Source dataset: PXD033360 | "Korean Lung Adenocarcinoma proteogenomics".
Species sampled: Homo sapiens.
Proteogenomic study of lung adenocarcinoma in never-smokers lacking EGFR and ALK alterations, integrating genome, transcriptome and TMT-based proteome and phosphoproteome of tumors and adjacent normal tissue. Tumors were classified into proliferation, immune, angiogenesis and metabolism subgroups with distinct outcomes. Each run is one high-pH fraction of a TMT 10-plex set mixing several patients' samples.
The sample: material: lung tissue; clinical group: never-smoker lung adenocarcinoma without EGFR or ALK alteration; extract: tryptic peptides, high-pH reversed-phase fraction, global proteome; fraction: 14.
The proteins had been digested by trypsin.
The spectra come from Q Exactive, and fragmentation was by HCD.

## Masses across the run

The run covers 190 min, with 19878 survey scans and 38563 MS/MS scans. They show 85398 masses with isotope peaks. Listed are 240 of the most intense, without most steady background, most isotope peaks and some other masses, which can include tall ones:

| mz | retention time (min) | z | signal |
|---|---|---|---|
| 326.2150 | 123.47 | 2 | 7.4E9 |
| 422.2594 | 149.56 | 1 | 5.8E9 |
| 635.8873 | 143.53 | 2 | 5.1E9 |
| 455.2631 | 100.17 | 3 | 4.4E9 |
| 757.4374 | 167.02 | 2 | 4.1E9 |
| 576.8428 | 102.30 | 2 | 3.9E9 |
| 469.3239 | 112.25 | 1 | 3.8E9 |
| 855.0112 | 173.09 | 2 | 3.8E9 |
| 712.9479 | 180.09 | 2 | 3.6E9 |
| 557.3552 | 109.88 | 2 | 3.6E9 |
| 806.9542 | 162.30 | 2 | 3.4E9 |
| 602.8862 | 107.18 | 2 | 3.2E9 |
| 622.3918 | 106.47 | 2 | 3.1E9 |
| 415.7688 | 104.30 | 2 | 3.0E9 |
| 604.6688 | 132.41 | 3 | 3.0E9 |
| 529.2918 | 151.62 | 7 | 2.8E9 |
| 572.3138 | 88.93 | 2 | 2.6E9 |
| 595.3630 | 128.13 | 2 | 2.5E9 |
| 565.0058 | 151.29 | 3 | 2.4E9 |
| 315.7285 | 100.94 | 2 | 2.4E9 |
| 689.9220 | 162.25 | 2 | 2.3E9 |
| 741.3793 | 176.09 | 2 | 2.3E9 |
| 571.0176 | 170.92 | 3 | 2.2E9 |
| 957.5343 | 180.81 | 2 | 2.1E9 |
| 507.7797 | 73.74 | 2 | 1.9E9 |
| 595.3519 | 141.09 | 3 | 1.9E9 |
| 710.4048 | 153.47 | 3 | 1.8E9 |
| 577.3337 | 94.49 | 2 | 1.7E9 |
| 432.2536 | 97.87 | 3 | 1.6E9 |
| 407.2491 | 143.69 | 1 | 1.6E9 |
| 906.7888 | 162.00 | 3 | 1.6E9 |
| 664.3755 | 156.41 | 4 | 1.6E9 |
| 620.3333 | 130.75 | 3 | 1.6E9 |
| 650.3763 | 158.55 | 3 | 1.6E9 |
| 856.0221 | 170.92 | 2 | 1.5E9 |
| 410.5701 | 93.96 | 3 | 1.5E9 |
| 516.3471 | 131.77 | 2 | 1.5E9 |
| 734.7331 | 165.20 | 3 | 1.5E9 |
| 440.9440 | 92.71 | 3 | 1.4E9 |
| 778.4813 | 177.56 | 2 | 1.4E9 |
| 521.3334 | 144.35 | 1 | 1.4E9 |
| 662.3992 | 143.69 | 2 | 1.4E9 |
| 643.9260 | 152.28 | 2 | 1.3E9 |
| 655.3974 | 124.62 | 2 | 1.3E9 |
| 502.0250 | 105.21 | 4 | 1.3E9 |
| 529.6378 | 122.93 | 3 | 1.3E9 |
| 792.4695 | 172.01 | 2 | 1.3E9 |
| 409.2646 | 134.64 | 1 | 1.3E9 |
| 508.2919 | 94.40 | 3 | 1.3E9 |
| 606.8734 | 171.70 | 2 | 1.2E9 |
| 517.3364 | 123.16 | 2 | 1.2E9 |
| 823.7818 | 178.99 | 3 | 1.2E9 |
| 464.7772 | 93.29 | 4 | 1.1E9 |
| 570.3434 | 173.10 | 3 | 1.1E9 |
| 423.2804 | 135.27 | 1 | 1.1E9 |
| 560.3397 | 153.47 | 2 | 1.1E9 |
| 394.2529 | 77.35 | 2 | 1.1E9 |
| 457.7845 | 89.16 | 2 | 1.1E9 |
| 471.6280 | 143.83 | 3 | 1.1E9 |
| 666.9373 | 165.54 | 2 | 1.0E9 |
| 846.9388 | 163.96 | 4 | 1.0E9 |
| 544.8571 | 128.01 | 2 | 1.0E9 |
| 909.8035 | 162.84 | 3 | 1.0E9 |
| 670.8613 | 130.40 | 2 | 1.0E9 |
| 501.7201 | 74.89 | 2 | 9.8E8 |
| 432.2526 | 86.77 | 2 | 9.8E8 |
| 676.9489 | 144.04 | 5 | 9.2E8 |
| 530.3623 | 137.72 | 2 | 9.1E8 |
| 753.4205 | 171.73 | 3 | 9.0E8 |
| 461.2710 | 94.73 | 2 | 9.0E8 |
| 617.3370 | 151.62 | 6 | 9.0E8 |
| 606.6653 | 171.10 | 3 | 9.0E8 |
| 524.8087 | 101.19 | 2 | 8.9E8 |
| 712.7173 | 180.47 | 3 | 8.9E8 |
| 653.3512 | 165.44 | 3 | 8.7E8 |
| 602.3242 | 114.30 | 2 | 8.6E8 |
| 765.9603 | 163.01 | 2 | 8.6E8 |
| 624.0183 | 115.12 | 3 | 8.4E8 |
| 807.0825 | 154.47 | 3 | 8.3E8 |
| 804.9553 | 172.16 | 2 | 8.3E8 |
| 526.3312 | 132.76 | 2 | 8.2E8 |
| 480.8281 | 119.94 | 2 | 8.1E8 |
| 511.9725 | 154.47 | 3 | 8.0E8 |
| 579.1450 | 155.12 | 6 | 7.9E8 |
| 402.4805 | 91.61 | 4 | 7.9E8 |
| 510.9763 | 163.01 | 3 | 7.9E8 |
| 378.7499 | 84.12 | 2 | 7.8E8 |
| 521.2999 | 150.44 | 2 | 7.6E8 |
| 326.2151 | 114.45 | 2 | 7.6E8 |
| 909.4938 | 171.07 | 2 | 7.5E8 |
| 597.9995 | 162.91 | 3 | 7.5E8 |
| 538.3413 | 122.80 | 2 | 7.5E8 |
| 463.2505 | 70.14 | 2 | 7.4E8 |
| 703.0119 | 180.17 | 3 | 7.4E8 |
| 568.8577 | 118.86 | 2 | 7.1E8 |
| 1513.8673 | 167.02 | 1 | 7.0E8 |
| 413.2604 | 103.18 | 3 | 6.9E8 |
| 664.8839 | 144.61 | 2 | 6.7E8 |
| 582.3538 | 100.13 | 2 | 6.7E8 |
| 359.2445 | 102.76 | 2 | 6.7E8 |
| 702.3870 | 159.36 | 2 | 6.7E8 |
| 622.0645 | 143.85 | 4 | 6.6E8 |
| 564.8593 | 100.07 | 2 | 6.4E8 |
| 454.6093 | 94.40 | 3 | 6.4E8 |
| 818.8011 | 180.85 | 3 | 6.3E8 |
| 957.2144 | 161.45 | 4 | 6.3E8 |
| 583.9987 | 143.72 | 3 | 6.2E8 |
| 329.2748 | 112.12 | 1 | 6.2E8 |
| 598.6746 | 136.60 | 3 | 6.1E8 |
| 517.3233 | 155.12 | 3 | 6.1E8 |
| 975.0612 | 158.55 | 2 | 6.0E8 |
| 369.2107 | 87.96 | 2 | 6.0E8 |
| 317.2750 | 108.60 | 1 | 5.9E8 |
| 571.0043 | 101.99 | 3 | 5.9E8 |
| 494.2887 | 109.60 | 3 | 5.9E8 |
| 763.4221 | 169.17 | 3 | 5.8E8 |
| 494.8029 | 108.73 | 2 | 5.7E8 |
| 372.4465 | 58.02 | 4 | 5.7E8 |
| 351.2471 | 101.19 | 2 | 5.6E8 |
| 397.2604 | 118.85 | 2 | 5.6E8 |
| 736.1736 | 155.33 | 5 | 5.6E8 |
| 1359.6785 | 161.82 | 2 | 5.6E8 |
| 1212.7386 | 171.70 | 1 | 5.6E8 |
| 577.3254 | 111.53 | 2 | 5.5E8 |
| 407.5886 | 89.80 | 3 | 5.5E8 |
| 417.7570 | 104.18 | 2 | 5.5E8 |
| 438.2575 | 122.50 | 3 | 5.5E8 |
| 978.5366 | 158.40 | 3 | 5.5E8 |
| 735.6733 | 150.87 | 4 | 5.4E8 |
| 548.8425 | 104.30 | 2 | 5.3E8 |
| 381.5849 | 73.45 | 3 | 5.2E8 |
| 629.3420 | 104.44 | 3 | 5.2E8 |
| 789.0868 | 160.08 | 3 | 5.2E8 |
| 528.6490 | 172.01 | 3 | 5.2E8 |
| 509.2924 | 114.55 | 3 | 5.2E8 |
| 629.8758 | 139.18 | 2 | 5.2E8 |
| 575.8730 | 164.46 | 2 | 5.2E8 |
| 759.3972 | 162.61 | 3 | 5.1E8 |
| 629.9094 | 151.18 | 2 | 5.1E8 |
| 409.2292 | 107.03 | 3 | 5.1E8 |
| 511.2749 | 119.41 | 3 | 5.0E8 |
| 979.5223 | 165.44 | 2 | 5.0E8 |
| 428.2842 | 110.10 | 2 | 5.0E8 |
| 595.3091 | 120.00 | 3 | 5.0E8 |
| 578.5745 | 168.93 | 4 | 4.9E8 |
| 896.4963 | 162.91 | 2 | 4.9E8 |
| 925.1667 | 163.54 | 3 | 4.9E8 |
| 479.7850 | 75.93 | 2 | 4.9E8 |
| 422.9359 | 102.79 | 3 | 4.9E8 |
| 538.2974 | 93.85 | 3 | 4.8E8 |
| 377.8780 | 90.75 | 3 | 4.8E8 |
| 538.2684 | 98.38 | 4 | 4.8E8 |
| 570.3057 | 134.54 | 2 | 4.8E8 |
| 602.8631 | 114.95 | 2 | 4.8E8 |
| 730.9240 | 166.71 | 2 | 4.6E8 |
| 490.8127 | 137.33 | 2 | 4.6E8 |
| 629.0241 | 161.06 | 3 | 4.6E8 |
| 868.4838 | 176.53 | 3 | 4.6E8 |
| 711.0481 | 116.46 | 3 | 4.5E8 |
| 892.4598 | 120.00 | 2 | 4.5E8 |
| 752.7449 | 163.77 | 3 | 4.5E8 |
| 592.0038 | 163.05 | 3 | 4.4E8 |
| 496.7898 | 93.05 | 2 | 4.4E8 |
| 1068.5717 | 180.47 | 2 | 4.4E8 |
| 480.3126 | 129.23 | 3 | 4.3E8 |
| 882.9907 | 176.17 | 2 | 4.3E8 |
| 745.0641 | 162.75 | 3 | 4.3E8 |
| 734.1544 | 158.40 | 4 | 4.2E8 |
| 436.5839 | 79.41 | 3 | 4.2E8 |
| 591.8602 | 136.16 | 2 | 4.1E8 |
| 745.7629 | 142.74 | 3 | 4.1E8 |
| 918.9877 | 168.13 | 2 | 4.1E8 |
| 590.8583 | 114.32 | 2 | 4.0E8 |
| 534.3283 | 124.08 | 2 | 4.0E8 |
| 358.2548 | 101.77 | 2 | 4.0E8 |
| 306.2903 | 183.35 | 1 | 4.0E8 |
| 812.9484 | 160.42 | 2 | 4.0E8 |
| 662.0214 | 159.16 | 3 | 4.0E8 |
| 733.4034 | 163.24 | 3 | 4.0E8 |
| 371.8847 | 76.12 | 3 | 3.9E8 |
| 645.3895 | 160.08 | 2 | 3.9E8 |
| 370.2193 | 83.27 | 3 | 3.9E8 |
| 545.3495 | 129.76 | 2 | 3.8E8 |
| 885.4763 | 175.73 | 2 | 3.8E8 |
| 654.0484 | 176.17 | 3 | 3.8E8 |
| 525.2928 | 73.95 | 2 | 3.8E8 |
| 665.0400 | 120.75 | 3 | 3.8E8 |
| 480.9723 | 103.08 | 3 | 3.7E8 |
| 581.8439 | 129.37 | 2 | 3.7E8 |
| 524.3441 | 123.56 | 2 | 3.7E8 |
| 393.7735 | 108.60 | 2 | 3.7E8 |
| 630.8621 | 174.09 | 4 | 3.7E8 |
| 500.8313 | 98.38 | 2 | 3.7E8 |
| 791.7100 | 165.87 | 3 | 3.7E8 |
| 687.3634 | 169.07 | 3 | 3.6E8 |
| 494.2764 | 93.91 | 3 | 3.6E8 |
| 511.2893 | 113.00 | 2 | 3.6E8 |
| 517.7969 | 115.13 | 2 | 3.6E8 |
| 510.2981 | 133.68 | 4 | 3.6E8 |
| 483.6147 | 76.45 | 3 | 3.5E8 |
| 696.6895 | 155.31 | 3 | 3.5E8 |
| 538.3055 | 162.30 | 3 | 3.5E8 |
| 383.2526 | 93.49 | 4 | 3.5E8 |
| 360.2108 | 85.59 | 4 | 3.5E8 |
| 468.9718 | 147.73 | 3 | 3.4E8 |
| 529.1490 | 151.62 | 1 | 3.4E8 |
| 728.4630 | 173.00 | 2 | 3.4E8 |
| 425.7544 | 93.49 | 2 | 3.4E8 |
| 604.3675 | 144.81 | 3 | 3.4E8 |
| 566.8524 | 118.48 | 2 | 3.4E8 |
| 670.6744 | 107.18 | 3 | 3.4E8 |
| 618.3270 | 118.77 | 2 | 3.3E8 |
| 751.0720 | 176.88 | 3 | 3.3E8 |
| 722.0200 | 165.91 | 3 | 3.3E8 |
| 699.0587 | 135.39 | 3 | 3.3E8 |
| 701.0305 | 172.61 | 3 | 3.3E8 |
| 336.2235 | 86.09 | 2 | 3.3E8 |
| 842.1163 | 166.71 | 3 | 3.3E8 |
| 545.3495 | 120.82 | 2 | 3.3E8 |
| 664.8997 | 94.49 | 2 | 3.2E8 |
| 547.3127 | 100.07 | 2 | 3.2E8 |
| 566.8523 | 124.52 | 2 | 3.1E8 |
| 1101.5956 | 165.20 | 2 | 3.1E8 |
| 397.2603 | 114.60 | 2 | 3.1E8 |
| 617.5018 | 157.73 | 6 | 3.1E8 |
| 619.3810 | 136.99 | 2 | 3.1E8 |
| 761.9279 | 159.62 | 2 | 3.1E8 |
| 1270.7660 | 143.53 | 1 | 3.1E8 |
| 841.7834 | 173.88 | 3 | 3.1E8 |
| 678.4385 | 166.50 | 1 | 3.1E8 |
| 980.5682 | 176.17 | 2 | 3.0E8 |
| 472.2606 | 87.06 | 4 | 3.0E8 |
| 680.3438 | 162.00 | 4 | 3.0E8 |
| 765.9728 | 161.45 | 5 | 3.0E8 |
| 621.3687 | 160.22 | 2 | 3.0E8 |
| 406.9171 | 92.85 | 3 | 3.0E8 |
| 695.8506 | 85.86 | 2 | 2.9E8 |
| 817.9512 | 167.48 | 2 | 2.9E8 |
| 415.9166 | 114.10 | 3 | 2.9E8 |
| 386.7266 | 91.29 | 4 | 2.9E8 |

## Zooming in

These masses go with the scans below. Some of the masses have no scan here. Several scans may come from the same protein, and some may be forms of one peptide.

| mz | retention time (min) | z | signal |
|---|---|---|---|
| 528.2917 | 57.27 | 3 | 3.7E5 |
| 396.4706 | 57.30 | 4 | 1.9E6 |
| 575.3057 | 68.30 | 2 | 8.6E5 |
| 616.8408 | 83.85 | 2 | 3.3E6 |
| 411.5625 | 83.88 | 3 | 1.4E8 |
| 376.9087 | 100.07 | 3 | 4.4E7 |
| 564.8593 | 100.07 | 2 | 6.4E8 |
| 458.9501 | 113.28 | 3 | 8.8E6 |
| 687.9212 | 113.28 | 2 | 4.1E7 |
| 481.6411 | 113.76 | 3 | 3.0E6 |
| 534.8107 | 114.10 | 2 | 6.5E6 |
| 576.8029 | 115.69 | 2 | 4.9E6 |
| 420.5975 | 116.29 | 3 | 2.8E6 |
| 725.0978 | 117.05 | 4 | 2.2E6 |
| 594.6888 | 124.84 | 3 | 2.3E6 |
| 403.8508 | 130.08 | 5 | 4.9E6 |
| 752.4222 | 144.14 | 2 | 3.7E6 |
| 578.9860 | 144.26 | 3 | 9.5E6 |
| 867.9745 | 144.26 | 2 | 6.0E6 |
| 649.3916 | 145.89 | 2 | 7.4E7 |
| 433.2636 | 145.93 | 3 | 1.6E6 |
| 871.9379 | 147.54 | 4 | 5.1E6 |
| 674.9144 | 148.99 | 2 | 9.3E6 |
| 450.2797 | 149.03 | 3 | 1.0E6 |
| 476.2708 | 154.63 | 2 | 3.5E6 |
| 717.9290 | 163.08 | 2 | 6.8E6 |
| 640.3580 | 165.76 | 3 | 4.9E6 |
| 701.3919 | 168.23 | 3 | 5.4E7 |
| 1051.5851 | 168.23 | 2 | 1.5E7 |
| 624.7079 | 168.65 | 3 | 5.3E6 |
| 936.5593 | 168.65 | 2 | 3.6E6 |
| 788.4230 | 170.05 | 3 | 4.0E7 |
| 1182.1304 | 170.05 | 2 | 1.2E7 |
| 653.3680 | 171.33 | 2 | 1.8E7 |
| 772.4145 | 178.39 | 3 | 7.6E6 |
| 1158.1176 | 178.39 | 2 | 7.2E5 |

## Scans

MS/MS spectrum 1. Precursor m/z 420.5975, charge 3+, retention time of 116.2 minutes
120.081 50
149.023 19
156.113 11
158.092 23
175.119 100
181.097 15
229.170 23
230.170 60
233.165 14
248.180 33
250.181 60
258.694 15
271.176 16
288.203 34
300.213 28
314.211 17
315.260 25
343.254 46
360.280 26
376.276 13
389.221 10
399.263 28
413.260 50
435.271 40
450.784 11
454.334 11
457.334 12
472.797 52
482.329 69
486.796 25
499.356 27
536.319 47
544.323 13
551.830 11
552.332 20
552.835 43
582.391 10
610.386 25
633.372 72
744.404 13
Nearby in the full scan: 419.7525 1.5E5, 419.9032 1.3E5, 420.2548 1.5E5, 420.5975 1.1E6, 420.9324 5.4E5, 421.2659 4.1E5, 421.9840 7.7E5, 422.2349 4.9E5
Interpretation: [+229.1629]-LRQPTFLR, probability 0.99
Marked peaks:
y1: 175.119
y2: 288.203
y3: 435.271
y4: 536.319
y5: 633.372
b1: 343.254
b2: 499.356
b2++: 250.181
b3++: 314.211
b5++: 413.260
b6++: 486.796
y1-NH3: 158.092
y2-NH3: 271.176
y6-NH3: 744.404
b2-NH3: 482.329
b3-NH3: 610.386
a1: 315.260
immonium F: 120.081
whole tag: 230.170

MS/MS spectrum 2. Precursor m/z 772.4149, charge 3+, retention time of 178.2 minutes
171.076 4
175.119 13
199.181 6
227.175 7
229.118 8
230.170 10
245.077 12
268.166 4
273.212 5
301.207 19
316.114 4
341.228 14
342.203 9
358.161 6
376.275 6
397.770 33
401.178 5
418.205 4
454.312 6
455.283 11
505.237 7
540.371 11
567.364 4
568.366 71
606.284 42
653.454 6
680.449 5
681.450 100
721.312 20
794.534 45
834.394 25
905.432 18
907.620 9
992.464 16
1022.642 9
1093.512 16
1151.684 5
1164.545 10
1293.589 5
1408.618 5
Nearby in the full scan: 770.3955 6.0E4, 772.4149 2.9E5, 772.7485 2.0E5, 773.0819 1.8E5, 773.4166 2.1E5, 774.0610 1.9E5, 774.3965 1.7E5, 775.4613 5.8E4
Interpretation: [+229.1629]-APGIILLDEATSALDTSNER, probability 0.99
Marked peaks:
y1: 175.119
y3: 418.205
y4: 505.237
y5: 606.284
y6: 721.312
y7: 834.394
y8: 905.432
y9: 992.464
y10: 1093.512
y11: 1164.545
y12: 1293.589
y13: 1408.618
b1: 301.207
b3: 455.283
b4: 568.366
b5: 681.450
b6: 794.534
b7: 907.620
b8: 1022.642
b9: 1151.684
y3-NH3: 401.178
a1: 273.212
a4: 540.371
a5: 653.454
int. II-CO: 199.181
int. II: 227.175
int. LD: 229.118
int. DE: 245.077
int. PGI: 268.166
int. DEA: 316.114
int. LLD: 342.203
int. LDE: 358.161
whole tag: 230.170

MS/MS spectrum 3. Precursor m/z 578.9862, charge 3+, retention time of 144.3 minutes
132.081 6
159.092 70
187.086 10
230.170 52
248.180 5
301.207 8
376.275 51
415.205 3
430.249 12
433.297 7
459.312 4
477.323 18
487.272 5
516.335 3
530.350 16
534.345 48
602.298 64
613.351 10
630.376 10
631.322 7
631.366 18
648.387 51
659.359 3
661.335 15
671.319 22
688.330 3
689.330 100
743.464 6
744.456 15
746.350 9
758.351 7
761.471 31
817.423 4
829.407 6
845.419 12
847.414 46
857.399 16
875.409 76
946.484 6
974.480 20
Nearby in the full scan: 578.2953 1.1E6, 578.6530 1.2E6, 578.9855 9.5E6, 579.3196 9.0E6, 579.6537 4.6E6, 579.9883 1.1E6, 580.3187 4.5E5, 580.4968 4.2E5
Interpretation: [+229.1629]-AEGDSWVLNGTK[+229.1629], probability 0.99
Marked peaks:
y1: 376.275
y2: 477.323
y3: 534.345
y4: 648.387
y5: 761.471
b1: 301.207
b2: 430.249
b3: 487.272
b4: 602.298
b5: 689.330
b6: 875.409
b7: 974.480
y2-H2O: 459.312
y3-H2O: 516.335
y4-H2O: 630.376
y4-NH3: 631.366
y5-H2O: 743.464
b5-H2O: 671.319
b6-H2O: 857.399
a5: 661.335
a6: 847.414
a7: 946.484
immonium W: 159.092
whole tag: 230.170

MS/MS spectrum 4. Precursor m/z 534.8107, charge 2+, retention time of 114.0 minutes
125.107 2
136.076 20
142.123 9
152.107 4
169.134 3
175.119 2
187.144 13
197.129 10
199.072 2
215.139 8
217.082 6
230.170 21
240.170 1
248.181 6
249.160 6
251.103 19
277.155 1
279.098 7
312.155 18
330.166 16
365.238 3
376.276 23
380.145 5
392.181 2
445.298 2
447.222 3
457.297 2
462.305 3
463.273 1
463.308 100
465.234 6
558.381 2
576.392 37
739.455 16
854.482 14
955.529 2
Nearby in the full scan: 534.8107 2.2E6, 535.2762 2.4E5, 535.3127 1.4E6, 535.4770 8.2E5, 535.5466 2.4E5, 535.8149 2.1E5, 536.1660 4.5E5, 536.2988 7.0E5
Interpretation: LTDYISK[+229.1629], probability 0.99
Marked peaks:
y1: 376.276
y2: 463.308
y3: 576.392
y4: 739.455
y5: 854.482
y6: 955.529
b2: 215.139
b3: 330.166
y2-H2O: 445.298
y3-H2O: 558.381
b2-H2O: 197.129
b3-H2O: 312.155
a2: 187.144
int. TD-H2O: 199.072
int. TD: 217.082
int. YI-CO: 249.160
int. DY-CO: 251.103
int. YI: 277.155
int. DY: 279.098
int. TDY: 380.145
int. DYI: 392.181
immonium Y: 136.076
whole tag: 230.170

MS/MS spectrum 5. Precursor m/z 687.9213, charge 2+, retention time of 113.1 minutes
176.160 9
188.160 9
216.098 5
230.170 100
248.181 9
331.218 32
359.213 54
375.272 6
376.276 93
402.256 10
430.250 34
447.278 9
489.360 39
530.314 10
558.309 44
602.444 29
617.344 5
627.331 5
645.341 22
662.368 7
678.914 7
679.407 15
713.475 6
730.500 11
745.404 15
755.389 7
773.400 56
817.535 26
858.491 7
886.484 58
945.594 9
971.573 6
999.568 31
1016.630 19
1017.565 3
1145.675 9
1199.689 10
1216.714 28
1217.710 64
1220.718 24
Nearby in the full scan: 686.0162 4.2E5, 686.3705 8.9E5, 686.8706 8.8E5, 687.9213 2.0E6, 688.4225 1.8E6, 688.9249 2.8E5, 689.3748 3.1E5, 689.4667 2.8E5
Interpretation: [+229.1629]-EAQSQLIK[+229.1629], probability 0.99
Marked peaks:
y1: 376.276
y2: 489.360
y3: 602.444
y4: 730.500
y5: 817.535
y6: 945.594
y7: 1016.630
b1: 359.213
b2: 430.250
b3: 558.309
b4: 645.341
b5: 773.400
b6: 886.484
b7: 999.568
y4-NH3: 713.475
b4-H2O: 627.331
b5-H2O: 755.389
a1: 331.218
a2: 402.256
a3: 530.314
a4: 617.344
a5: 745.404
a6: 858.491
a7: 971.573
precursor-H2O++: 678.914
precursor-NH3++: 679.407
int. QS: 216.098
whole tag: 230.170

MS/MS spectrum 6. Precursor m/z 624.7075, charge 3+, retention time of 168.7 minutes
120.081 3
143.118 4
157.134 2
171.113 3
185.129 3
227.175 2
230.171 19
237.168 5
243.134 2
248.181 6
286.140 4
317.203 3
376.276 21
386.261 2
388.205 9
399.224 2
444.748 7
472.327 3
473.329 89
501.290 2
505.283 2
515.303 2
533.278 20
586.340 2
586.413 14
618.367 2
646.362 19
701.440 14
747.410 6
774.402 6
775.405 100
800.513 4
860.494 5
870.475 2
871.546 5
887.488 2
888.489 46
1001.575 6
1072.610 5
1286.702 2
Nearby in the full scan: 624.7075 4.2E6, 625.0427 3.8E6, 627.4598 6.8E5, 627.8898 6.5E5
Interpretation: [+229.1629]-SSEIEILAVDLPK[+229.1629], probability 0.99
Marked peaks:
y1: 376.276
y2: 473.329
y2++: 237.168
y3: 586.413
y4: 701.440
y5: 800.513
y6: 871.546
b1: 317.203
b3: 533.278
b4: 646.362
b5: 775.405
b6: 888.489
b7: 1001.575
b8: 1072.610
b10: 1286.702
b6-H2O: 870.475
a3: 505.283
a4: 618.367
a5: 747.410
a6: 860.494
int. AV-CO: 143.118
int. LA-CO: 157.134
int. AV: 171.113
int. LA: 185.129
int. IL: 227.175
int. EI: 243.134
int. AVD: 286.140
int. LAVD: 399.224
whole tag: 230.171

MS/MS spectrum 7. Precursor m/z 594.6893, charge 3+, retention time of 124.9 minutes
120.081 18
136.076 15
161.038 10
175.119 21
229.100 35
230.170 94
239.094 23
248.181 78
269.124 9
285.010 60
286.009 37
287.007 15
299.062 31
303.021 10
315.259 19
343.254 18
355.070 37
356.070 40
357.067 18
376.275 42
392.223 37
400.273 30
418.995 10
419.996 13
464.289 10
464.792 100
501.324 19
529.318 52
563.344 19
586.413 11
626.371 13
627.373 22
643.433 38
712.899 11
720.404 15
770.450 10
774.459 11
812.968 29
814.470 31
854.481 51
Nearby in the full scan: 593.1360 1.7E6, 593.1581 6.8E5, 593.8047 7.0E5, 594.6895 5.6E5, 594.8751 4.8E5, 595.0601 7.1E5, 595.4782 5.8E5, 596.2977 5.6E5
Interpretation: [+229.1629]-IGEPIDERGPIK[+229.1629], probability 0.99
Marked peaks:
y1: 376.275
y3: 586.413
y4: 643.433
y6++: 464.792
y9++: 627.373
y11++: 720.404
b1: 343.254
b2: 400.273
b3: 529.318
b4: 626.371
b6: 854.481
a1: 315.259
a3: 501.324
whole tag: 230.170

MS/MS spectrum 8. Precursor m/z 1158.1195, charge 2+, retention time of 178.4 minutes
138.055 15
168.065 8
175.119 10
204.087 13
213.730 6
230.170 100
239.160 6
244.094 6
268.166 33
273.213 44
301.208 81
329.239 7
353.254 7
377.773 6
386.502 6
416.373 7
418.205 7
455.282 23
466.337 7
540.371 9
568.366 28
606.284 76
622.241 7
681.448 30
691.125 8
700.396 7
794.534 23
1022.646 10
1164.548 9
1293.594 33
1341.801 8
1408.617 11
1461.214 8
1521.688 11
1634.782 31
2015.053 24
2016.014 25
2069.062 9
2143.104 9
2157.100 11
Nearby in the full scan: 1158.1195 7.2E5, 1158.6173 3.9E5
The same neutral mass as scan 2, in a different charge state and at about the same time. The peaks in common include scan 2's b6, b8, y1, y3, y5, y11, y12 and y13.
Interpretation: [+229.1629]-APGIILLDEATSALDTSNER, probability 0.99
Marked peaks:
y1: 175.119
y3: 418.205
y5: 606.284
y11: 1164.548
y12: 1293.594
y13: 1408.617
y15: 1634.782
b1: 301.208
b3: 455.282
b4: 568.366
b5: 681.448
b6: 794.534
b8: 1022.646
a1: 273.213
a4: 540.371
int. NE: 244.094
int. PGI: 268.166
whole tag: 230.170

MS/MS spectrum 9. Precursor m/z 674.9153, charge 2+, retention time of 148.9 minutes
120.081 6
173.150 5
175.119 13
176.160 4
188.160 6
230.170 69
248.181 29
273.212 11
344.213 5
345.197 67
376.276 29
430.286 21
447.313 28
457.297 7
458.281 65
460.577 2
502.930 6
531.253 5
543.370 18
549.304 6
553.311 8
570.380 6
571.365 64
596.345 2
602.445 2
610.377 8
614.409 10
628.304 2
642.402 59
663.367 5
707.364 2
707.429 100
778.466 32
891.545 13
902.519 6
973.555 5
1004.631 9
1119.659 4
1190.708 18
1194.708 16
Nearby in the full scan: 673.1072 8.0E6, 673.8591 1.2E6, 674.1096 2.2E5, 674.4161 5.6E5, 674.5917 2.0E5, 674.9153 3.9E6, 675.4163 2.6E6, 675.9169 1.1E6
Interpretation: [+229.1629]-DLLAPYAK[+229.1629], probability 0.99
Marked peaks:
y1: 376.276
y2: 447.313
y3: 610.377
y4: 707.429
y5: 778.466
y6: 891.545
y7: 1004.631
b1: 345.197
b2: 458.281
b3: 571.365
b4: 642.402
b6: 902.519
b7: 973.555
a2: 430.286
a3: 543.370
a4: 614.409
whole tag: 230.170

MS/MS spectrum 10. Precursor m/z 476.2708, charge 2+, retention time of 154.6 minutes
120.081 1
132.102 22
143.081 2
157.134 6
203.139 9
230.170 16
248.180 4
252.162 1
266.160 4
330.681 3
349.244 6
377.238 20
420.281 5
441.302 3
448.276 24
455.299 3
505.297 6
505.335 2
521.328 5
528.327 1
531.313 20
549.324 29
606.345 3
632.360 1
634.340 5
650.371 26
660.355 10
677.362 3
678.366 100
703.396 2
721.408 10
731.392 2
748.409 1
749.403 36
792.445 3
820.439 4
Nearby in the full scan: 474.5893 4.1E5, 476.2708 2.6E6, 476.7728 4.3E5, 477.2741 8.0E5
Interpretation: [+229.1629]-FATEAAI, probability 0.99
Marked peaks:
y1: 132.102
y2: 203.139
b1: 377.238
b2: 448.276
b3: 549.324
b4: 678.366
b5: 749.403
b6: 820.439
b3-H2O: 531.313
b4-H2O: 660.355
b5-H2O: 731.392
a1: 349.244
a2: 420.281
a3: 521.328
a4: 650.371
a5: 721.408
a6: 792.445
int. AA: 143.081
immonium F: 120.081
whole tag: 230.170

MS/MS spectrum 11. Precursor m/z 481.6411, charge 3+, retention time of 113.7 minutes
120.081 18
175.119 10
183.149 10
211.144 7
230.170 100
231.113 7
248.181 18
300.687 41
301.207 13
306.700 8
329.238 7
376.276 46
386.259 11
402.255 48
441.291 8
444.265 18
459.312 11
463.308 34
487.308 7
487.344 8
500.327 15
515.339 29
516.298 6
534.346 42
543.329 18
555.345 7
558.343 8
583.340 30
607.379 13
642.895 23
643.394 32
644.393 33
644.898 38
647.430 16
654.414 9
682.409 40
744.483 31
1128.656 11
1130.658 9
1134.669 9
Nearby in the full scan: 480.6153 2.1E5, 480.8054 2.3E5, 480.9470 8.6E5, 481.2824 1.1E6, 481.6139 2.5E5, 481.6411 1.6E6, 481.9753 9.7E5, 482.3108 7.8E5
Interpretation: [+229.1629]-VDRVPLASK[+229.1629], probability 0.99
Marked peaks:
y1: 376.276
y2: 463.308
y3: 534.346
y4: 647.430
y5: 744.483
y7++: 500.327
b1: 329.238
b2: 444.265
b3++: 300.687
b3-NH3: 583.340
b4-NH3: 682.409
whole tag: 230.170

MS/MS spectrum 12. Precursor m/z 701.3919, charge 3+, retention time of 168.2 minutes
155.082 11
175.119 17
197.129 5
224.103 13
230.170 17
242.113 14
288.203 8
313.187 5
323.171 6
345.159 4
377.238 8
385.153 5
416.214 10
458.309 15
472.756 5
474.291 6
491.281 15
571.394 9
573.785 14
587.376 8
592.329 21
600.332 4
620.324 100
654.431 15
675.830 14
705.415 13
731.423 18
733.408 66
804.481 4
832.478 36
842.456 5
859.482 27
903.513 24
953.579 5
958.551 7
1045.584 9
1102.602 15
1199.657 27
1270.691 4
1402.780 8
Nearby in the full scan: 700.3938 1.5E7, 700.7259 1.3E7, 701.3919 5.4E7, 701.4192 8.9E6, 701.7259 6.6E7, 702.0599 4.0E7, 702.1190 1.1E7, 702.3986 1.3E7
Interpretation: [+229.1629]-FNEIVAPGSVQC[+57.0215]LAVLR, probability 0.99
Marked peaks:
y1: 175.119
y2: 288.203
y4: 458.309
y5: 571.394
y6: 731.423
y7: 859.482
y8: 958.551
y9: 1045.584
y10: 1102.602
y11: 1199.657
y11++: 600.332
y12: 1270.691
b1: 377.238
b2: 491.281
b3: 620.324
b4: 733.408
b5: 832.478
b6: 903.513
y7-NH3: 842.456
a3: 592.329
a4: 705.415
a5: 804.481
int. PG: 155.082
int. PGS-H2O: 224.103
int. PGS: 242.113
int. C[+57.0215]LA: 345.159
whole tag: 230.170

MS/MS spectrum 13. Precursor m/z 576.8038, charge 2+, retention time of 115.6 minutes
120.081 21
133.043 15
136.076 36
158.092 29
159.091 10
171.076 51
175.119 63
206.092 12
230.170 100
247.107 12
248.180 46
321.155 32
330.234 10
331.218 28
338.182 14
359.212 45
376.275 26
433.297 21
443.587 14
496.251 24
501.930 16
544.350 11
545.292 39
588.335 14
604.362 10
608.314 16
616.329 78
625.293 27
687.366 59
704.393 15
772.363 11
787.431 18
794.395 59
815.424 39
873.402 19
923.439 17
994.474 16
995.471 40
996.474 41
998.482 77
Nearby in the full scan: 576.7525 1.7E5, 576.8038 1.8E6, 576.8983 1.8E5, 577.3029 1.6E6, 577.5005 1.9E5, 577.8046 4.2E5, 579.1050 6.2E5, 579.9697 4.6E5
Interpretation: [+229.1629]-EWAAQYR, probability 0.99
Marked peaks:
y1: 175.119
y2: 338.182
y5: 608.314
y6: 794.395
b1: 359.212
b2: 545.292
b3: 616.329
b4: 687.366
b5: 815.424
y1-NH3: 158.092
y2-NH3: 321.155
a1: 331.218
a3: 588.335
a5: 787.431
immonium Y: 136.076
immonium W: 159.091
whole tag: 230.170

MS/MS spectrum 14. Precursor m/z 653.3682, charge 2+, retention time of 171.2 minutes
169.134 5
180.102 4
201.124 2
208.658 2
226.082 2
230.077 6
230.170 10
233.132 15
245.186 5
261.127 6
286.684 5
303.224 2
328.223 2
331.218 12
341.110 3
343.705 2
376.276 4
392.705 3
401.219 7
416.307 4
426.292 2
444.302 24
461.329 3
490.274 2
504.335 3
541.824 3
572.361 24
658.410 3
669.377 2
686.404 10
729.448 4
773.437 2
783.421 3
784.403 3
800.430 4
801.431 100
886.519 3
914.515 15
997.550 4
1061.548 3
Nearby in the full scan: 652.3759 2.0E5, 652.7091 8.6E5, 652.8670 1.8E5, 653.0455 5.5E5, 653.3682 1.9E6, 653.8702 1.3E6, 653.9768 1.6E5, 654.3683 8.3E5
Interpretation: [+229.1629]-TIQNDIM[+15.9949]LL, probability 0.99
Marked peaks:
y2: 245.186
b1: 331.218
b2: 444.302
b3: 572.361
b4: 686.404
b5: 801.431
b6: 914.515
b7: 1061.548
y3-CH4SO: 328.223
b2-H2O: 426.292
b4-NH3: 669.377
b5-H2O: 783.421
b5-NH3: 784.403
b7-CH4SO: 997.550
a1: 303.224
a2: 416.307
a4: 658.410
a5: 773.437
a6: 886.519
int. ND: 230.077
int. IM[+15.9949]-CO: 233.132
int. IM[+15.9949]: 261.127
whole tag: 230.170

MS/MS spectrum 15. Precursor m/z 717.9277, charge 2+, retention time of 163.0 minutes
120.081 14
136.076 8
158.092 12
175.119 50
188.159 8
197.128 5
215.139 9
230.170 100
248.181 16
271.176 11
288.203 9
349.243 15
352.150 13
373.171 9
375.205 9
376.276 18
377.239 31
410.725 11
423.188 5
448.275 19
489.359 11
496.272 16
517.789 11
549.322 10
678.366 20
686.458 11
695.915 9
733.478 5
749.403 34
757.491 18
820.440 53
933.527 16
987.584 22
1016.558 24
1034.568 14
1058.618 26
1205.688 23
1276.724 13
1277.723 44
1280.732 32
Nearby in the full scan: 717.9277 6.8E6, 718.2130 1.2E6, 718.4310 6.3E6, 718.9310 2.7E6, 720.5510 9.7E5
Compared with scan 10, the neutral mass is about 483.31 Da heavier. Recurring here: scan 10's b1, b2, b3, b4, b5 and b6. Shifted by that mass: scan 10's y2 to 686.458 (y6 here).
Interpretation: [+229.1629]-FATEAAITILR, probability 0.99
Marked peaks:
y1: 175.119
y2: 288.203
y6: 686.458
y7: 757.491
y9: 987.584
y10: 1058.618
b1: 377.239
b2: 448.275
b3: 549.322
b4: 678.366
b5: 749.403
b6: 820.440
b7: 933.527
b8: 1034.568
y1-NH3: 158.092
y2-NH3: 271.176
b8-H2O: 1016.558
a1: 349.243
int. IT-H2O: 197.128
int. IT: 215.139
int. ATEA: 373.171
immonium F: 120.081
whole tag: 230.170

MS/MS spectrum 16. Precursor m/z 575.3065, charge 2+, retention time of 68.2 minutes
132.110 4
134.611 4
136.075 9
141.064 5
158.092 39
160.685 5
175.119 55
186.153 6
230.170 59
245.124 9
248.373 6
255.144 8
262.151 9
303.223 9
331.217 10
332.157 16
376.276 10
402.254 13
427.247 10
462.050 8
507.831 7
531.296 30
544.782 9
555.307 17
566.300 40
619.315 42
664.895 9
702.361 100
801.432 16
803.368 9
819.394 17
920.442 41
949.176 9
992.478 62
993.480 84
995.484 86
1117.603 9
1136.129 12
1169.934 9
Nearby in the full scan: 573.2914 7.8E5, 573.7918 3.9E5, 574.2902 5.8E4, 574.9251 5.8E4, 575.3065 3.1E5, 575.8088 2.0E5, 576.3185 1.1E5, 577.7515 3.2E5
Interpretation: [+229.1629]-TAENGVSSR, probability 0.99
Marked peaks:
y1: 175.119
y2: 262.151
y6: 619.315
y8: 819.394
b1: 331.217
b2: 402.254
b3: 531.296
b5: 702.361
b6: 801.432
y1-NH3: 158.092
y2-NH3: 245.124
y3-NH3: 332.157
a1: 303.223
precursor-H2O++: 566.300
whole tag: 230.170

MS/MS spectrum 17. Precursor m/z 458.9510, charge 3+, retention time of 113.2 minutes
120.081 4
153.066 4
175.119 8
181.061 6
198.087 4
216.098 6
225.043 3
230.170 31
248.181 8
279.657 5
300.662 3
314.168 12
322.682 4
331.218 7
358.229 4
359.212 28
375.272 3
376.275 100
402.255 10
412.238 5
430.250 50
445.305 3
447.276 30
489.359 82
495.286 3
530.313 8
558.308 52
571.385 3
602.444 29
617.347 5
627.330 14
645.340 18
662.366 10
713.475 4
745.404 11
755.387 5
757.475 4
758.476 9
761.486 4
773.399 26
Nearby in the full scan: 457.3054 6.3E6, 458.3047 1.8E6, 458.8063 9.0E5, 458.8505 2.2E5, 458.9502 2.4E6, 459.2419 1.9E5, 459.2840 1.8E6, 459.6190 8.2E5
Same neutral mass as scan 5, in a different charge state and at about the same time. The peaks in common include scan 5's b1, b2, b3, b4, b5, y1, y2 and y3.
Interpretation: [+229.1629]-EAQSQLIK[+229.1629], probability 0.99
Marked peaks:
y1: 376.275
y2: 489.359
y3: 602.444
b1: 359.212
b2: 430.250
b3: 558.308
b4: 645.340
b5: 773.399
y4-NH3: 713.475
b2-H2O: 412.238
b4-H2O: 627.330
b5-H2O: 755.387
a1: 331.218
a2: 402.255
a3: 530.313
a4: 617.347
a5: 745.404
int. QS-H2O: 198.087
int. QS: 216.098
whole tag: 230.170

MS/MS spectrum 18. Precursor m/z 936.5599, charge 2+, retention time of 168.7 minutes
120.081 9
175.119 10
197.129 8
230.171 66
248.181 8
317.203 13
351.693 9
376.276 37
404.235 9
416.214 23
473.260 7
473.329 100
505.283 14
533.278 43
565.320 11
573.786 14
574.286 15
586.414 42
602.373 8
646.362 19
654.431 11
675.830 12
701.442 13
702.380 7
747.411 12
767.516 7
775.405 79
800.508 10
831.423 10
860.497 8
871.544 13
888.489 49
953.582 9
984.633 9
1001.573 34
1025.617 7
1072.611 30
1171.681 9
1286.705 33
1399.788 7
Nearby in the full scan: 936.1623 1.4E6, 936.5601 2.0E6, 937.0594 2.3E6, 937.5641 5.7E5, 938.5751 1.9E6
The same neutral mass as scan 6, in a different charge state and at about the same time. The peaks in common include scan 6's b8, b10, y1, y2, y3, y4, y5 and y6.
Interpretation: [+229.1629]-SSEIEILAVDLPK[+229.1629], probability 0.99
Marked peaks:
y1: 376.276
y2: 473.329
y3: 586.414
y4: 701.442
y5: 800.508
y6: 871.544
y7: 984.633
b1: 317.203
b2: 404.235
b3: 533.278
b4: 646.362
b5: 775.405
b6: 888.489
b7: 1001.573
b8: 1072.611
b9: 1171.681
b10: 1286.705
b11: 1399.788
a3: 505.283
a5: 747.411
a6: 860.497
whole tag: 230.171
Probable co-eluting peptide: [+229.1629]-TFSHELSDFGLESTAGEIPVVAIR (3+, m/z 935.49): y1 175.119, b3 565.320, y6 654.431, b4 702.380, y7 767.516, b5 831.423, y9 953.582

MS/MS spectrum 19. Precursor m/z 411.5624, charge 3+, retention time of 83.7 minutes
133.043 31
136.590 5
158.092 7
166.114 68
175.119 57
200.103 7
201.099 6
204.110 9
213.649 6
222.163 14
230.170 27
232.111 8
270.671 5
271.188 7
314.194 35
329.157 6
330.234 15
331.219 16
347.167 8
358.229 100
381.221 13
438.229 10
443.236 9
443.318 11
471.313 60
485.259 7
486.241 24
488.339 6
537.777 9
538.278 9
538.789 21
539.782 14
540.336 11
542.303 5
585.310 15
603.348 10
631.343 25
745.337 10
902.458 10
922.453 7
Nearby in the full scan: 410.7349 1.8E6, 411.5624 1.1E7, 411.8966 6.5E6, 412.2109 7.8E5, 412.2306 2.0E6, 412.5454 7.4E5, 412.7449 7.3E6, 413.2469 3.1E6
Interpretation: [+229.1629]-QIC[+57.0215]VGDRR, probability 0.98
Marked peaks:
y1: 175.119
y2: 331.219
y2++: 166.114
y7++: 438.229
b1: 358.229
b2: 471.313
b3: 631.343
b6: 902.458
y1-NH3: 158.092
y2-NH3: 314.194
y4-H2O: 485.259
y4-NH3: 486.241
y5-NH3: 585.310
y6-NH3: 745.337
a1: 330.234
a2: 443.318
a3: 603.348
int. GDR: 329.157
immonium C(cam): 133.043
whole tag: 230.170

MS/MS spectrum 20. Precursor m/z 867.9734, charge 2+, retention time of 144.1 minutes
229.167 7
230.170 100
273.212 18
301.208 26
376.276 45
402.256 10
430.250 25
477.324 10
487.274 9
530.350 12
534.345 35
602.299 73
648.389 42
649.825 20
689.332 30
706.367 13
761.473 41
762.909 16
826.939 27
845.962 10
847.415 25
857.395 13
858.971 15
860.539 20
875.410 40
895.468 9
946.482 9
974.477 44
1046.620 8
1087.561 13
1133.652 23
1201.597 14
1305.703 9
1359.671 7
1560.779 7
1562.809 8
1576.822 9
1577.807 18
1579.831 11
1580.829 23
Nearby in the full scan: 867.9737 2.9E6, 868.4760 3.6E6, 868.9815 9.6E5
The same neutral mass as scan 3, in a different charge state and at about the same time. Shared peaks include scan 3's b5, b6, b7, y1, y2, y3, y4 and y5.
Interpretation: [+229.1629]-AEGDSWVLNGTK[+229.1629], probability 0.99
Marked peaks:
y1: 376.276
y2: 477.324
y3: 534.345
y4: 648.389
y5: 761.473
y6: 860.539
y7: 1046.620
y8: 1133.652
y10: 1305.703
b1: 301.208
b2: 430.250
b3: 487.274
b4: 602.299
b5: 689.332
b6: 875.410
b7: 974.477
b8: 1087.561
b9: 1201.597
b11: 1359.671
b6-H2O: 857.395
a1: 273.212
a2: 402.256
a6: 847.415
a7: 946.482
precursor-H2O++: 858.971
whole tag: 230.170

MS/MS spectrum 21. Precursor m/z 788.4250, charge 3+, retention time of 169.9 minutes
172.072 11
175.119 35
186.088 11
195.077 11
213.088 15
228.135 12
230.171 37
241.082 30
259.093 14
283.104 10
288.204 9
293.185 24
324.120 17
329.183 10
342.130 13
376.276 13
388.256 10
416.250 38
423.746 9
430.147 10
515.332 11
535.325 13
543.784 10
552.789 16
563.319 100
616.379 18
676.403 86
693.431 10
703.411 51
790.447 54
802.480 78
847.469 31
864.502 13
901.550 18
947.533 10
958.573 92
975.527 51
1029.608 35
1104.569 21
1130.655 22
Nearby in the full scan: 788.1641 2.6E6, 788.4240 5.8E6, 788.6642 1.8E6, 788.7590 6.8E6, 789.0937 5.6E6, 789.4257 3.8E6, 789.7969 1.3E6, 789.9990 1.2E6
Interpretation: [+229.1629]-WFLNGQEETAGVVSTNLIR, probability 0.99
Marked peaks:
y1: 175.119
y2: 288.204
y4: 515.332
y5: 616.379
y6: 703.411
y7: 802.480
y8: 901.550
y9: 958.573
y10: 1029.608
y11: 1130.655
b1: 416.250
b2: 563.319
b3: 676.403
b4: 790.447
b5: 847.469
b6: 975.527
b7: 1104.569
a1: 388.256
a2: 535.325
a6: 947.533
int. NG: 172.072
int. GQ: 186.088
int. LN: 228.135
int. EE-H2O: 241.082
int. EE: 259.093
int. TNL: 329.183
whole tag: 230.171

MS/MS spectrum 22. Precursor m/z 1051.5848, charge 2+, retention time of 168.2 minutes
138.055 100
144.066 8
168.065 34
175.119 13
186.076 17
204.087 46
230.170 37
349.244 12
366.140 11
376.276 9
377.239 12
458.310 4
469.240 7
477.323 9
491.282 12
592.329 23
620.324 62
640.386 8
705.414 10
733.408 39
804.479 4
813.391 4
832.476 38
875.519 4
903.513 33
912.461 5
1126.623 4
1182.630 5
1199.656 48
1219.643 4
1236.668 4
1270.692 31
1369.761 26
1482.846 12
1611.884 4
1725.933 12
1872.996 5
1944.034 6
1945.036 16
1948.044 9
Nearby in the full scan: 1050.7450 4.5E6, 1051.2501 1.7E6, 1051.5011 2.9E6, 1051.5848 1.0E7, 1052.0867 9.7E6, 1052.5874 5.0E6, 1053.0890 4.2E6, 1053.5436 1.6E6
Same neutral mass as scan 12, in a different charge state and at about the same time. The peaks in common include that scan's b3, b4, b5, b6, y1, y4, y11 and y12.
Interpretation: [+229.1629]-FNEIVAPGSVQC[+57.0215]LAVLR, probability 0.99
Marked peaks:
y1: 175.119
y4: 458.310
y11: 1199.656
y12: 1270.692
y13: 1369.761
y14: 1482.846
y15: 1611.884
y16: 1725.933
b1: 377.239
b2: 491.282
b3: 620.324
b4: 733.408
b5: 832.476
b6: 903.513
y11-NH3: 1182.630
a1: 349.244
a3: 592.329
a4: 705.414
a5: 804.479
a6: 875.519
int. PGSVQ: 469.240
whole tag: 230.170

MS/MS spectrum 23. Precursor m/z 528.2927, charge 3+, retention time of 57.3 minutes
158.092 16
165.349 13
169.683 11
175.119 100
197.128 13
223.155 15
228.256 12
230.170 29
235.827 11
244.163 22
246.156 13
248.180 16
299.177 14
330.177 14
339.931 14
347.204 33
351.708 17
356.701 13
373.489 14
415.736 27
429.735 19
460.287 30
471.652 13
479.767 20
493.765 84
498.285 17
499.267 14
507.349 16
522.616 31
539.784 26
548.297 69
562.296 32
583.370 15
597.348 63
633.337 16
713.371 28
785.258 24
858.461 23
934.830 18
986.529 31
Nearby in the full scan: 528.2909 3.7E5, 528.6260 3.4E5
Interpretation: [+229.1629]-RENTQQHITAR, probability 0.99
Marked peaks:
y1: 175.119
y2: 246.156
y3: 347.204
y4: 460.287
y5: 597.348
y5++: 299.177
b5: 858.461
b5++: 429.735
b6: 986.529
b6++: 493.765
b7++: 562.296
y1-NH3: 158.092
y3-NH3: 330.177
b2-NH3: 498.285
b4-H2O++: 356.701
precursor-NH3+++: 522.616
whole tag: 230.170

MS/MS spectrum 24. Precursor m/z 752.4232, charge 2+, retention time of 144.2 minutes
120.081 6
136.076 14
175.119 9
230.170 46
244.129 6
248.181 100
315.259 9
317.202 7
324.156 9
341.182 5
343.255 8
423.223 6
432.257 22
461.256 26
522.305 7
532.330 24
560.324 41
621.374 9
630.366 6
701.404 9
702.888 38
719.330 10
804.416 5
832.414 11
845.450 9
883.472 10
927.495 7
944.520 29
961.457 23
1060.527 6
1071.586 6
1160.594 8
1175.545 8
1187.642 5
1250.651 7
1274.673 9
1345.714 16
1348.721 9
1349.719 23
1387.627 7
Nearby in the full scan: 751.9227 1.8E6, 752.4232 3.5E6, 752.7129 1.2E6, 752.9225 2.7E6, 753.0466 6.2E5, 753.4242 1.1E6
Interpretation: [+229.1629]-SSGVPPEVFTRV, probability 0.85
Marked peaks:
y4: 522.305
y5: 621.374
y8: 944.520
y11: 1187.642
b1: 317.202
b3: 461.256
b4: 560.324
b7: 883.472
y8-NH3: 927.495
a4: 532.330
int. SGV: 244.129
int. PPE: 324.156
int. SGVP: 341.182
int. VPPE: 423.223
immonium F: 120.081
whole tag: 230.170

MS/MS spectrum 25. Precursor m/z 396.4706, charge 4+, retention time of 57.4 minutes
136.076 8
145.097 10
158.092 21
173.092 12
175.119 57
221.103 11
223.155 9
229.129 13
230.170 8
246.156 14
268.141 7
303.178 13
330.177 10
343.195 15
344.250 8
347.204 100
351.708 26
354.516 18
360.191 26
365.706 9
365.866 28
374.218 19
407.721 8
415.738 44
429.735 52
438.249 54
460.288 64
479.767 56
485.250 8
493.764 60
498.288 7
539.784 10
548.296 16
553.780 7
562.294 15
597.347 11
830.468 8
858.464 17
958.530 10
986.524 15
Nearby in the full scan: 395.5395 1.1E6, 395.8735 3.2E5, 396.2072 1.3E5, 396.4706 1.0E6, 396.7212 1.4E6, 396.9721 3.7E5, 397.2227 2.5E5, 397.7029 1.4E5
Same neutral mass as scan 23, at another charge and at about the same time. Recurring here: scan 23's b6, b6++, b7++, y1, y2, y3, y4 and y5.
Interpretation: [+229.1629]-RENTQQHITAR, probability 0.99
Marked peaks:
y1: 175.119
y2: 246.156
y3: 347.204
y4: 460.288
y5: 597.347
b4++: 365.706
b5: 858.464
b5++: 429.735
b6: 986.524
b6++: 493.764
b7++: 562.294
y1-NH3: 158.092
y2-NH3: 229.129
y3-NH3: 330.177
b2-NH3: 498.288
b6-NH3++: 485.250
b7-NH3++: 553.780
a5: 830.468
a6: 958.530
int. TA-CO: 145.097
int. TA: 173.092
whole tag: 230.170

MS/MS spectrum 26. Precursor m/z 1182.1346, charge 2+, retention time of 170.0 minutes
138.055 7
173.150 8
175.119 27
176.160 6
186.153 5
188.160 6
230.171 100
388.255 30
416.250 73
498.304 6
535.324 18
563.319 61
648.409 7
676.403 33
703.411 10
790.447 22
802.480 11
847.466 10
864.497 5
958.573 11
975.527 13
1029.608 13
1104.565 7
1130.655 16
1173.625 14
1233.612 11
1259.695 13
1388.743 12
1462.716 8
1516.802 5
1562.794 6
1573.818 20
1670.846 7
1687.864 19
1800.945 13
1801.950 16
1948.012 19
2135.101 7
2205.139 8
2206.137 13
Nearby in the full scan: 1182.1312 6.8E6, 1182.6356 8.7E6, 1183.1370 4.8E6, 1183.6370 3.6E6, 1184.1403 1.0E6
Same neutral mass as scan 21, at another charge and at about the same time. Recurring here: that scan's b6, b7, y1, y6, y7, y9, y10 and y11.
Interpretation: [+229.1629]-WFLNGQEETAGVVSTNLIR, probability 0.99
Marked peaks:
y1: 175.119
y6: 703.411
y7: 802.480
y9: 958.573
y10: 1029.608
y11: 1130.655
y12: 1259.695
y13: 1388.743
y14: 1516.802
y15: 1573.818
y16: 1687.864
y17: 1800.945
y18: 1948.012
b1: 416.250
b2: 563.319
b3: 676.403
b4: 790.447
b5: 847.466
b6: 975.527
b7: 1104.565
b8: 1233.612
b11: 1462.716
y4-NH3: 498.304
y16-NH3: 1670.846
a1: 388.255
a2: 535.324
a3: 648.409
precursor-NH3++: 1173.625
whole tag: 230.171
y17 13C: 1801.950

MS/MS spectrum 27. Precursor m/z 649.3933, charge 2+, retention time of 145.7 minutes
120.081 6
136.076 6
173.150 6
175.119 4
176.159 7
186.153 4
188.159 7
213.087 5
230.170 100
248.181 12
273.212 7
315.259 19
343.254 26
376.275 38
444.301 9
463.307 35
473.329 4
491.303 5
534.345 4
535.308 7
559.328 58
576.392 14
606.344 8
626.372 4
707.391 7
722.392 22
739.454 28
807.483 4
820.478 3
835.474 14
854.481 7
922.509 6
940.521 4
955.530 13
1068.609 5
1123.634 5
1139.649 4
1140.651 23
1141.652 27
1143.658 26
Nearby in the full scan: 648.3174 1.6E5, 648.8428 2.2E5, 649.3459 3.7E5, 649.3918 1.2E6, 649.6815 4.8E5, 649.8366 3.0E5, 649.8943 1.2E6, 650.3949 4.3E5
Against scan 4, this peptide measures about 229.17 Da heavier. Shared peaks include that scan's y1, y2, y3, y4, y5 and y6. Shifted by that mass: scan 4's b2 to 444.301, b3 to 559.328.
Interpretation: [+229.1629]-LTDYISK[+229.1629], probability 0.99
Marked peaks:
y1: 376.275
y2: 463.307
y3: 576.392
y4: 739.454
y5: 854.481
y6: 955.530
b1: 343.254
b2: 444.301
b3: 559.328
b4: 722.392
b5: 835.474
b6: 922.509
a1: 315.259
a5: 807.483
immonium Y: 136.076
whole tag: 230.170

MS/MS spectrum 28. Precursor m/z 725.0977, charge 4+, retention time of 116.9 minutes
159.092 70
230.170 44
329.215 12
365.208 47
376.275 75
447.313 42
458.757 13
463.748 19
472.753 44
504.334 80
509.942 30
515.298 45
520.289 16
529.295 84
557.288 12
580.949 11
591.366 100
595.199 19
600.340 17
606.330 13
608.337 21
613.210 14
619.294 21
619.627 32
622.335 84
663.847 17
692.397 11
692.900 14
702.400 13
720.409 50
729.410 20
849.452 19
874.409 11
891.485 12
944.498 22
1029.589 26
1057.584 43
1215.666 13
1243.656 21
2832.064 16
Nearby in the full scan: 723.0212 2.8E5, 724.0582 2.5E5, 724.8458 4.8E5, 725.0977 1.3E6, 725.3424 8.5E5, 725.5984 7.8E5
Interpretation: [+229.1629]-RVEDQSIWPSM[+15.9949]DDDEEESGAK[+229.1629], probability 0.90
Marked peaks:
y1: 376.275
y2: 447.313
y3: 504.334
y4: 591.366
y5: 720.409
y6: 849.452
b4: 729.410
b4++: 365.208
b6: 944.498
b6++: 472.753
b7: 1057.584
b7++: 529.295
b8: 1243.656
b8++: 622.335
y5-H2O: 702.400
b6-H2O++: 463.748
b7-H2O++: 520.289
a7: 1029.589
a8: 1215.666
immonium W: 159.092
whole tag: 230.170

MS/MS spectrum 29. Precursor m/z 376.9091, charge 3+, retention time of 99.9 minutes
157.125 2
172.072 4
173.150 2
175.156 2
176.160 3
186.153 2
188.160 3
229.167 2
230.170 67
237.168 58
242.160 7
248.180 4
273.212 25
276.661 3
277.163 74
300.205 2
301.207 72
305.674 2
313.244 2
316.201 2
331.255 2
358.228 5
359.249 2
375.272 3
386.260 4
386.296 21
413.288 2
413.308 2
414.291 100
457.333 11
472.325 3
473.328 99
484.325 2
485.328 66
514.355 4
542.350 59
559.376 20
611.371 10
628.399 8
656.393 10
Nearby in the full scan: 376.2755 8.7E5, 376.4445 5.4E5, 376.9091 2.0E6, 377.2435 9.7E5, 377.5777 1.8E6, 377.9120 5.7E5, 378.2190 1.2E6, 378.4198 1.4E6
Interpretation: [+229.1629]-ALAGNPK[+229.1629], probability 0.90
Marked peaks:
y2: 473.328
y2++: 237.168
b1: 301.207
b2: 414.291
b3: 485.328
b4: 542.350
b5: 656.393
y1-NH3: 359.249
a1: 273.212
a2: 386.296
a3: 457.333
a4: 514.355
a5: 628.399
int. GN: 172.072
whole tag: 230.170

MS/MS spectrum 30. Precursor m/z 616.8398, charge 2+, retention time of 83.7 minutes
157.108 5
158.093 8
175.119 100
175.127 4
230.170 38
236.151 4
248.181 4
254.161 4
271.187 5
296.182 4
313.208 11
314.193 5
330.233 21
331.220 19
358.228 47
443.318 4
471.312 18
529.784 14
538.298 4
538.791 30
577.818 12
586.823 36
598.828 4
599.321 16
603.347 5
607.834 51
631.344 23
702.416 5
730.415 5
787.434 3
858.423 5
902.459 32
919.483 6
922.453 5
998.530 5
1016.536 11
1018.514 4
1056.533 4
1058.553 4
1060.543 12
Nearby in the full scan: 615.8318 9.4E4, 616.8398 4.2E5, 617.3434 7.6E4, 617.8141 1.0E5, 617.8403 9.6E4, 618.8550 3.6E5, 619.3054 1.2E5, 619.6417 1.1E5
Same neutral mass as scan 19, in a different charge state and at about the same time. Recurring here: scan 19's b1, b2, b3, b6, y1 and y2.
Interpretation: [+229.1629]-QIC[+57.0215]VGDRR, probability 0.99
Marked peaks:
y1: 175.119
y2: 331.220
b1: 358.228
b2: 471.312
b3: 631.344
b4: 730.415
b5: 787.434
b6: 902.459
b7: 1058.553
b7++: 529.784
y1-H2O: 157.108
y1-NH3: 158.093
y2-H2O: 313.208
y2-NH3: 314.193
y7-NH3: 858.423
a1: 330.233
a2: 443.318
a3: 603.347
a4: 702.416
precursor-H2O++: 607.834
whole tag: 230.170

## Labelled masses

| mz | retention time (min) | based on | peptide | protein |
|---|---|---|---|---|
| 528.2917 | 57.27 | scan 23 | [+229.1629]-RENTQQHITAR | CTSG |
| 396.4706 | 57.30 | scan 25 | [+229.1629]-RENTQQHITAR | CTSG |
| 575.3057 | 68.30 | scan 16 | [+229.1629]-TAENGVSSR | NAA25 |
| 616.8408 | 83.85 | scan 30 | [+229.1629]-QIC[+57.0215]VGDRR | CTSG |
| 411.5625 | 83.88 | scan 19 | [+229.1629]-QIC[+57.0215]VGDRR | CTSG |
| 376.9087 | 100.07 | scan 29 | [+229.1629]-ALAGNPK[+229.1629] | SH3BGRL3 (or a close relative) |
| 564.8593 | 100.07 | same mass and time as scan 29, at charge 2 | [+229.1629]-ALAGNPK[+229.1629] | SH3BGRL3 (or a close relative) |
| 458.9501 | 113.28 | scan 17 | [+229.1629]-EAQSQLIK[+229.1629] | DNAJC3 |
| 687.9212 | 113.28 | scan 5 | [+229.1629]-EAQSQLIK[+229.1629] | DNAJC3 |
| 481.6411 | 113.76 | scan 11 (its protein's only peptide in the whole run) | [+229.1629]-VDRVPLASK[+229.1629] | TAF7 (rests on one peptide) |
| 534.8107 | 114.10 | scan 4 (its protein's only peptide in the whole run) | LTDYISK[+229.1629] | ARL6IP5 (rests on one peptide) |
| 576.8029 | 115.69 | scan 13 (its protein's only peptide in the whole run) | [+229.1629]-EWAAQYR | MAGED2 (rests on one peptide) |
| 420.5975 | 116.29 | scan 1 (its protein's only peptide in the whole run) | [+229.1629]-LRQPTFLR | WNT7B (rests on one peptide) |
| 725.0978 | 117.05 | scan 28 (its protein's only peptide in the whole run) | [+229.1629]-RVEDQSIWPSM[+15.9949]DDDEEESGAK[+229.1629] | TMEM115 (rests on one peptide) |
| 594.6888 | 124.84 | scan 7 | [+229.1629]-IGEPIDERGPIK[+229.1629] | ATP5F1B |
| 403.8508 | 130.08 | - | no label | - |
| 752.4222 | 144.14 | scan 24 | [+229.1629]-SSGVPPEVFTRV | CTSG |
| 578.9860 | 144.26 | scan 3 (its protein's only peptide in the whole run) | [+229.1629]-AEGDSWVLNGTK[+229.1629] | ACADS (rests on one peptide) |
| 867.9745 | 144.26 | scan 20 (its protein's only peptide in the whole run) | [+229.1629]-AEGDSWVLNGTK[+229.1629] | ACADS (rests on one peptide) |
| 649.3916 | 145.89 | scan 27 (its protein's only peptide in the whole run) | [+229.1629]-LTDYISK[+229.1629] | ARL6IP5 (rests on one peptide) |
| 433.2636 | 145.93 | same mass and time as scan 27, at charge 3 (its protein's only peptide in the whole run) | [+229.1629]-LTDYISK[+229.1629] | ARL6IP5 (rests on one peptide) |
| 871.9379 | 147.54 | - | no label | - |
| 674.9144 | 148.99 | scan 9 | [+229.1629]-DLLAPYAK[+229.1629] | ATP5F1B |
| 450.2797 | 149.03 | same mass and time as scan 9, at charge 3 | [+229.1629]-DLLAPYAK[+229.1629] | ATP5F1B |
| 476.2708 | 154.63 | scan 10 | [+229.1629]-FATEAAI | TCP1 |
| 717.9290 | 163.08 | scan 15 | [+229.1629]-FATEAAITILR | TCP1 |
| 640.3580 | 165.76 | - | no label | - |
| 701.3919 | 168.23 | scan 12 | [+229.1629]-FNEIVAPGSVQC[+57.0215]LAVLR | CDC42BPB |
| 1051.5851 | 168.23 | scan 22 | [+229.1629]-FNEIVAPGSVQC[+57.0215]LAVLR | CDC42BPB |
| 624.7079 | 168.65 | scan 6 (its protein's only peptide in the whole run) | [+229.1629]-SSEIEILAVDLPK[+229.1629] | EIF2AK4 (rests on one peptide) |
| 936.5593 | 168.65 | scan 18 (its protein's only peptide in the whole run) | [+229.1629]-SSEIEILAVDLPK[+229.1629] | EIF2AK4 (rests on one peptide) |
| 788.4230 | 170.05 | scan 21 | [+229.1629]-WFLNGQEETAGVVSTNLIR | HLA-DPB1 |
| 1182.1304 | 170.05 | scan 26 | [+229.1629]-WFLNGQEETAGVVSTNLIR | HLA-DPB1 |
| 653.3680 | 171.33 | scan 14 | [+229.1629]-TIQNDIM[+15.9949]LL | CTSG |
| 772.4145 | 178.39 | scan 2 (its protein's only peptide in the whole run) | [+229.1629]-APGIILLDEATSALDTSNER | ABCB6 (rests on one peptide) |
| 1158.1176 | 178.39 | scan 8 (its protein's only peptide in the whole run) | [+229.1629]-APGIILLDEATSALDTSNER | ABCB6 (rests on one peptide) |

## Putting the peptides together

- Scans 7 and 9: 2 peptides of ATP synthase F(1) complex subunit beta, mitochondrial (ATP5F1B, P06576). These scans cover residues 148-159 and 191-198 of its 529 residues.
- Scans 10 and 15: 2 peptides of T-complex protein 1 subunit alpha (TCP1, P17987). These scans cover residues 516-526 of its 556 residues.
- Scans 14, 19, 23, 24, 25 and 30: 4 peptides of Cathepsin G (CTSG, P08311). These scans cover residues 82-92, 104-112, 184-191 and 220-231 of its 255 residues.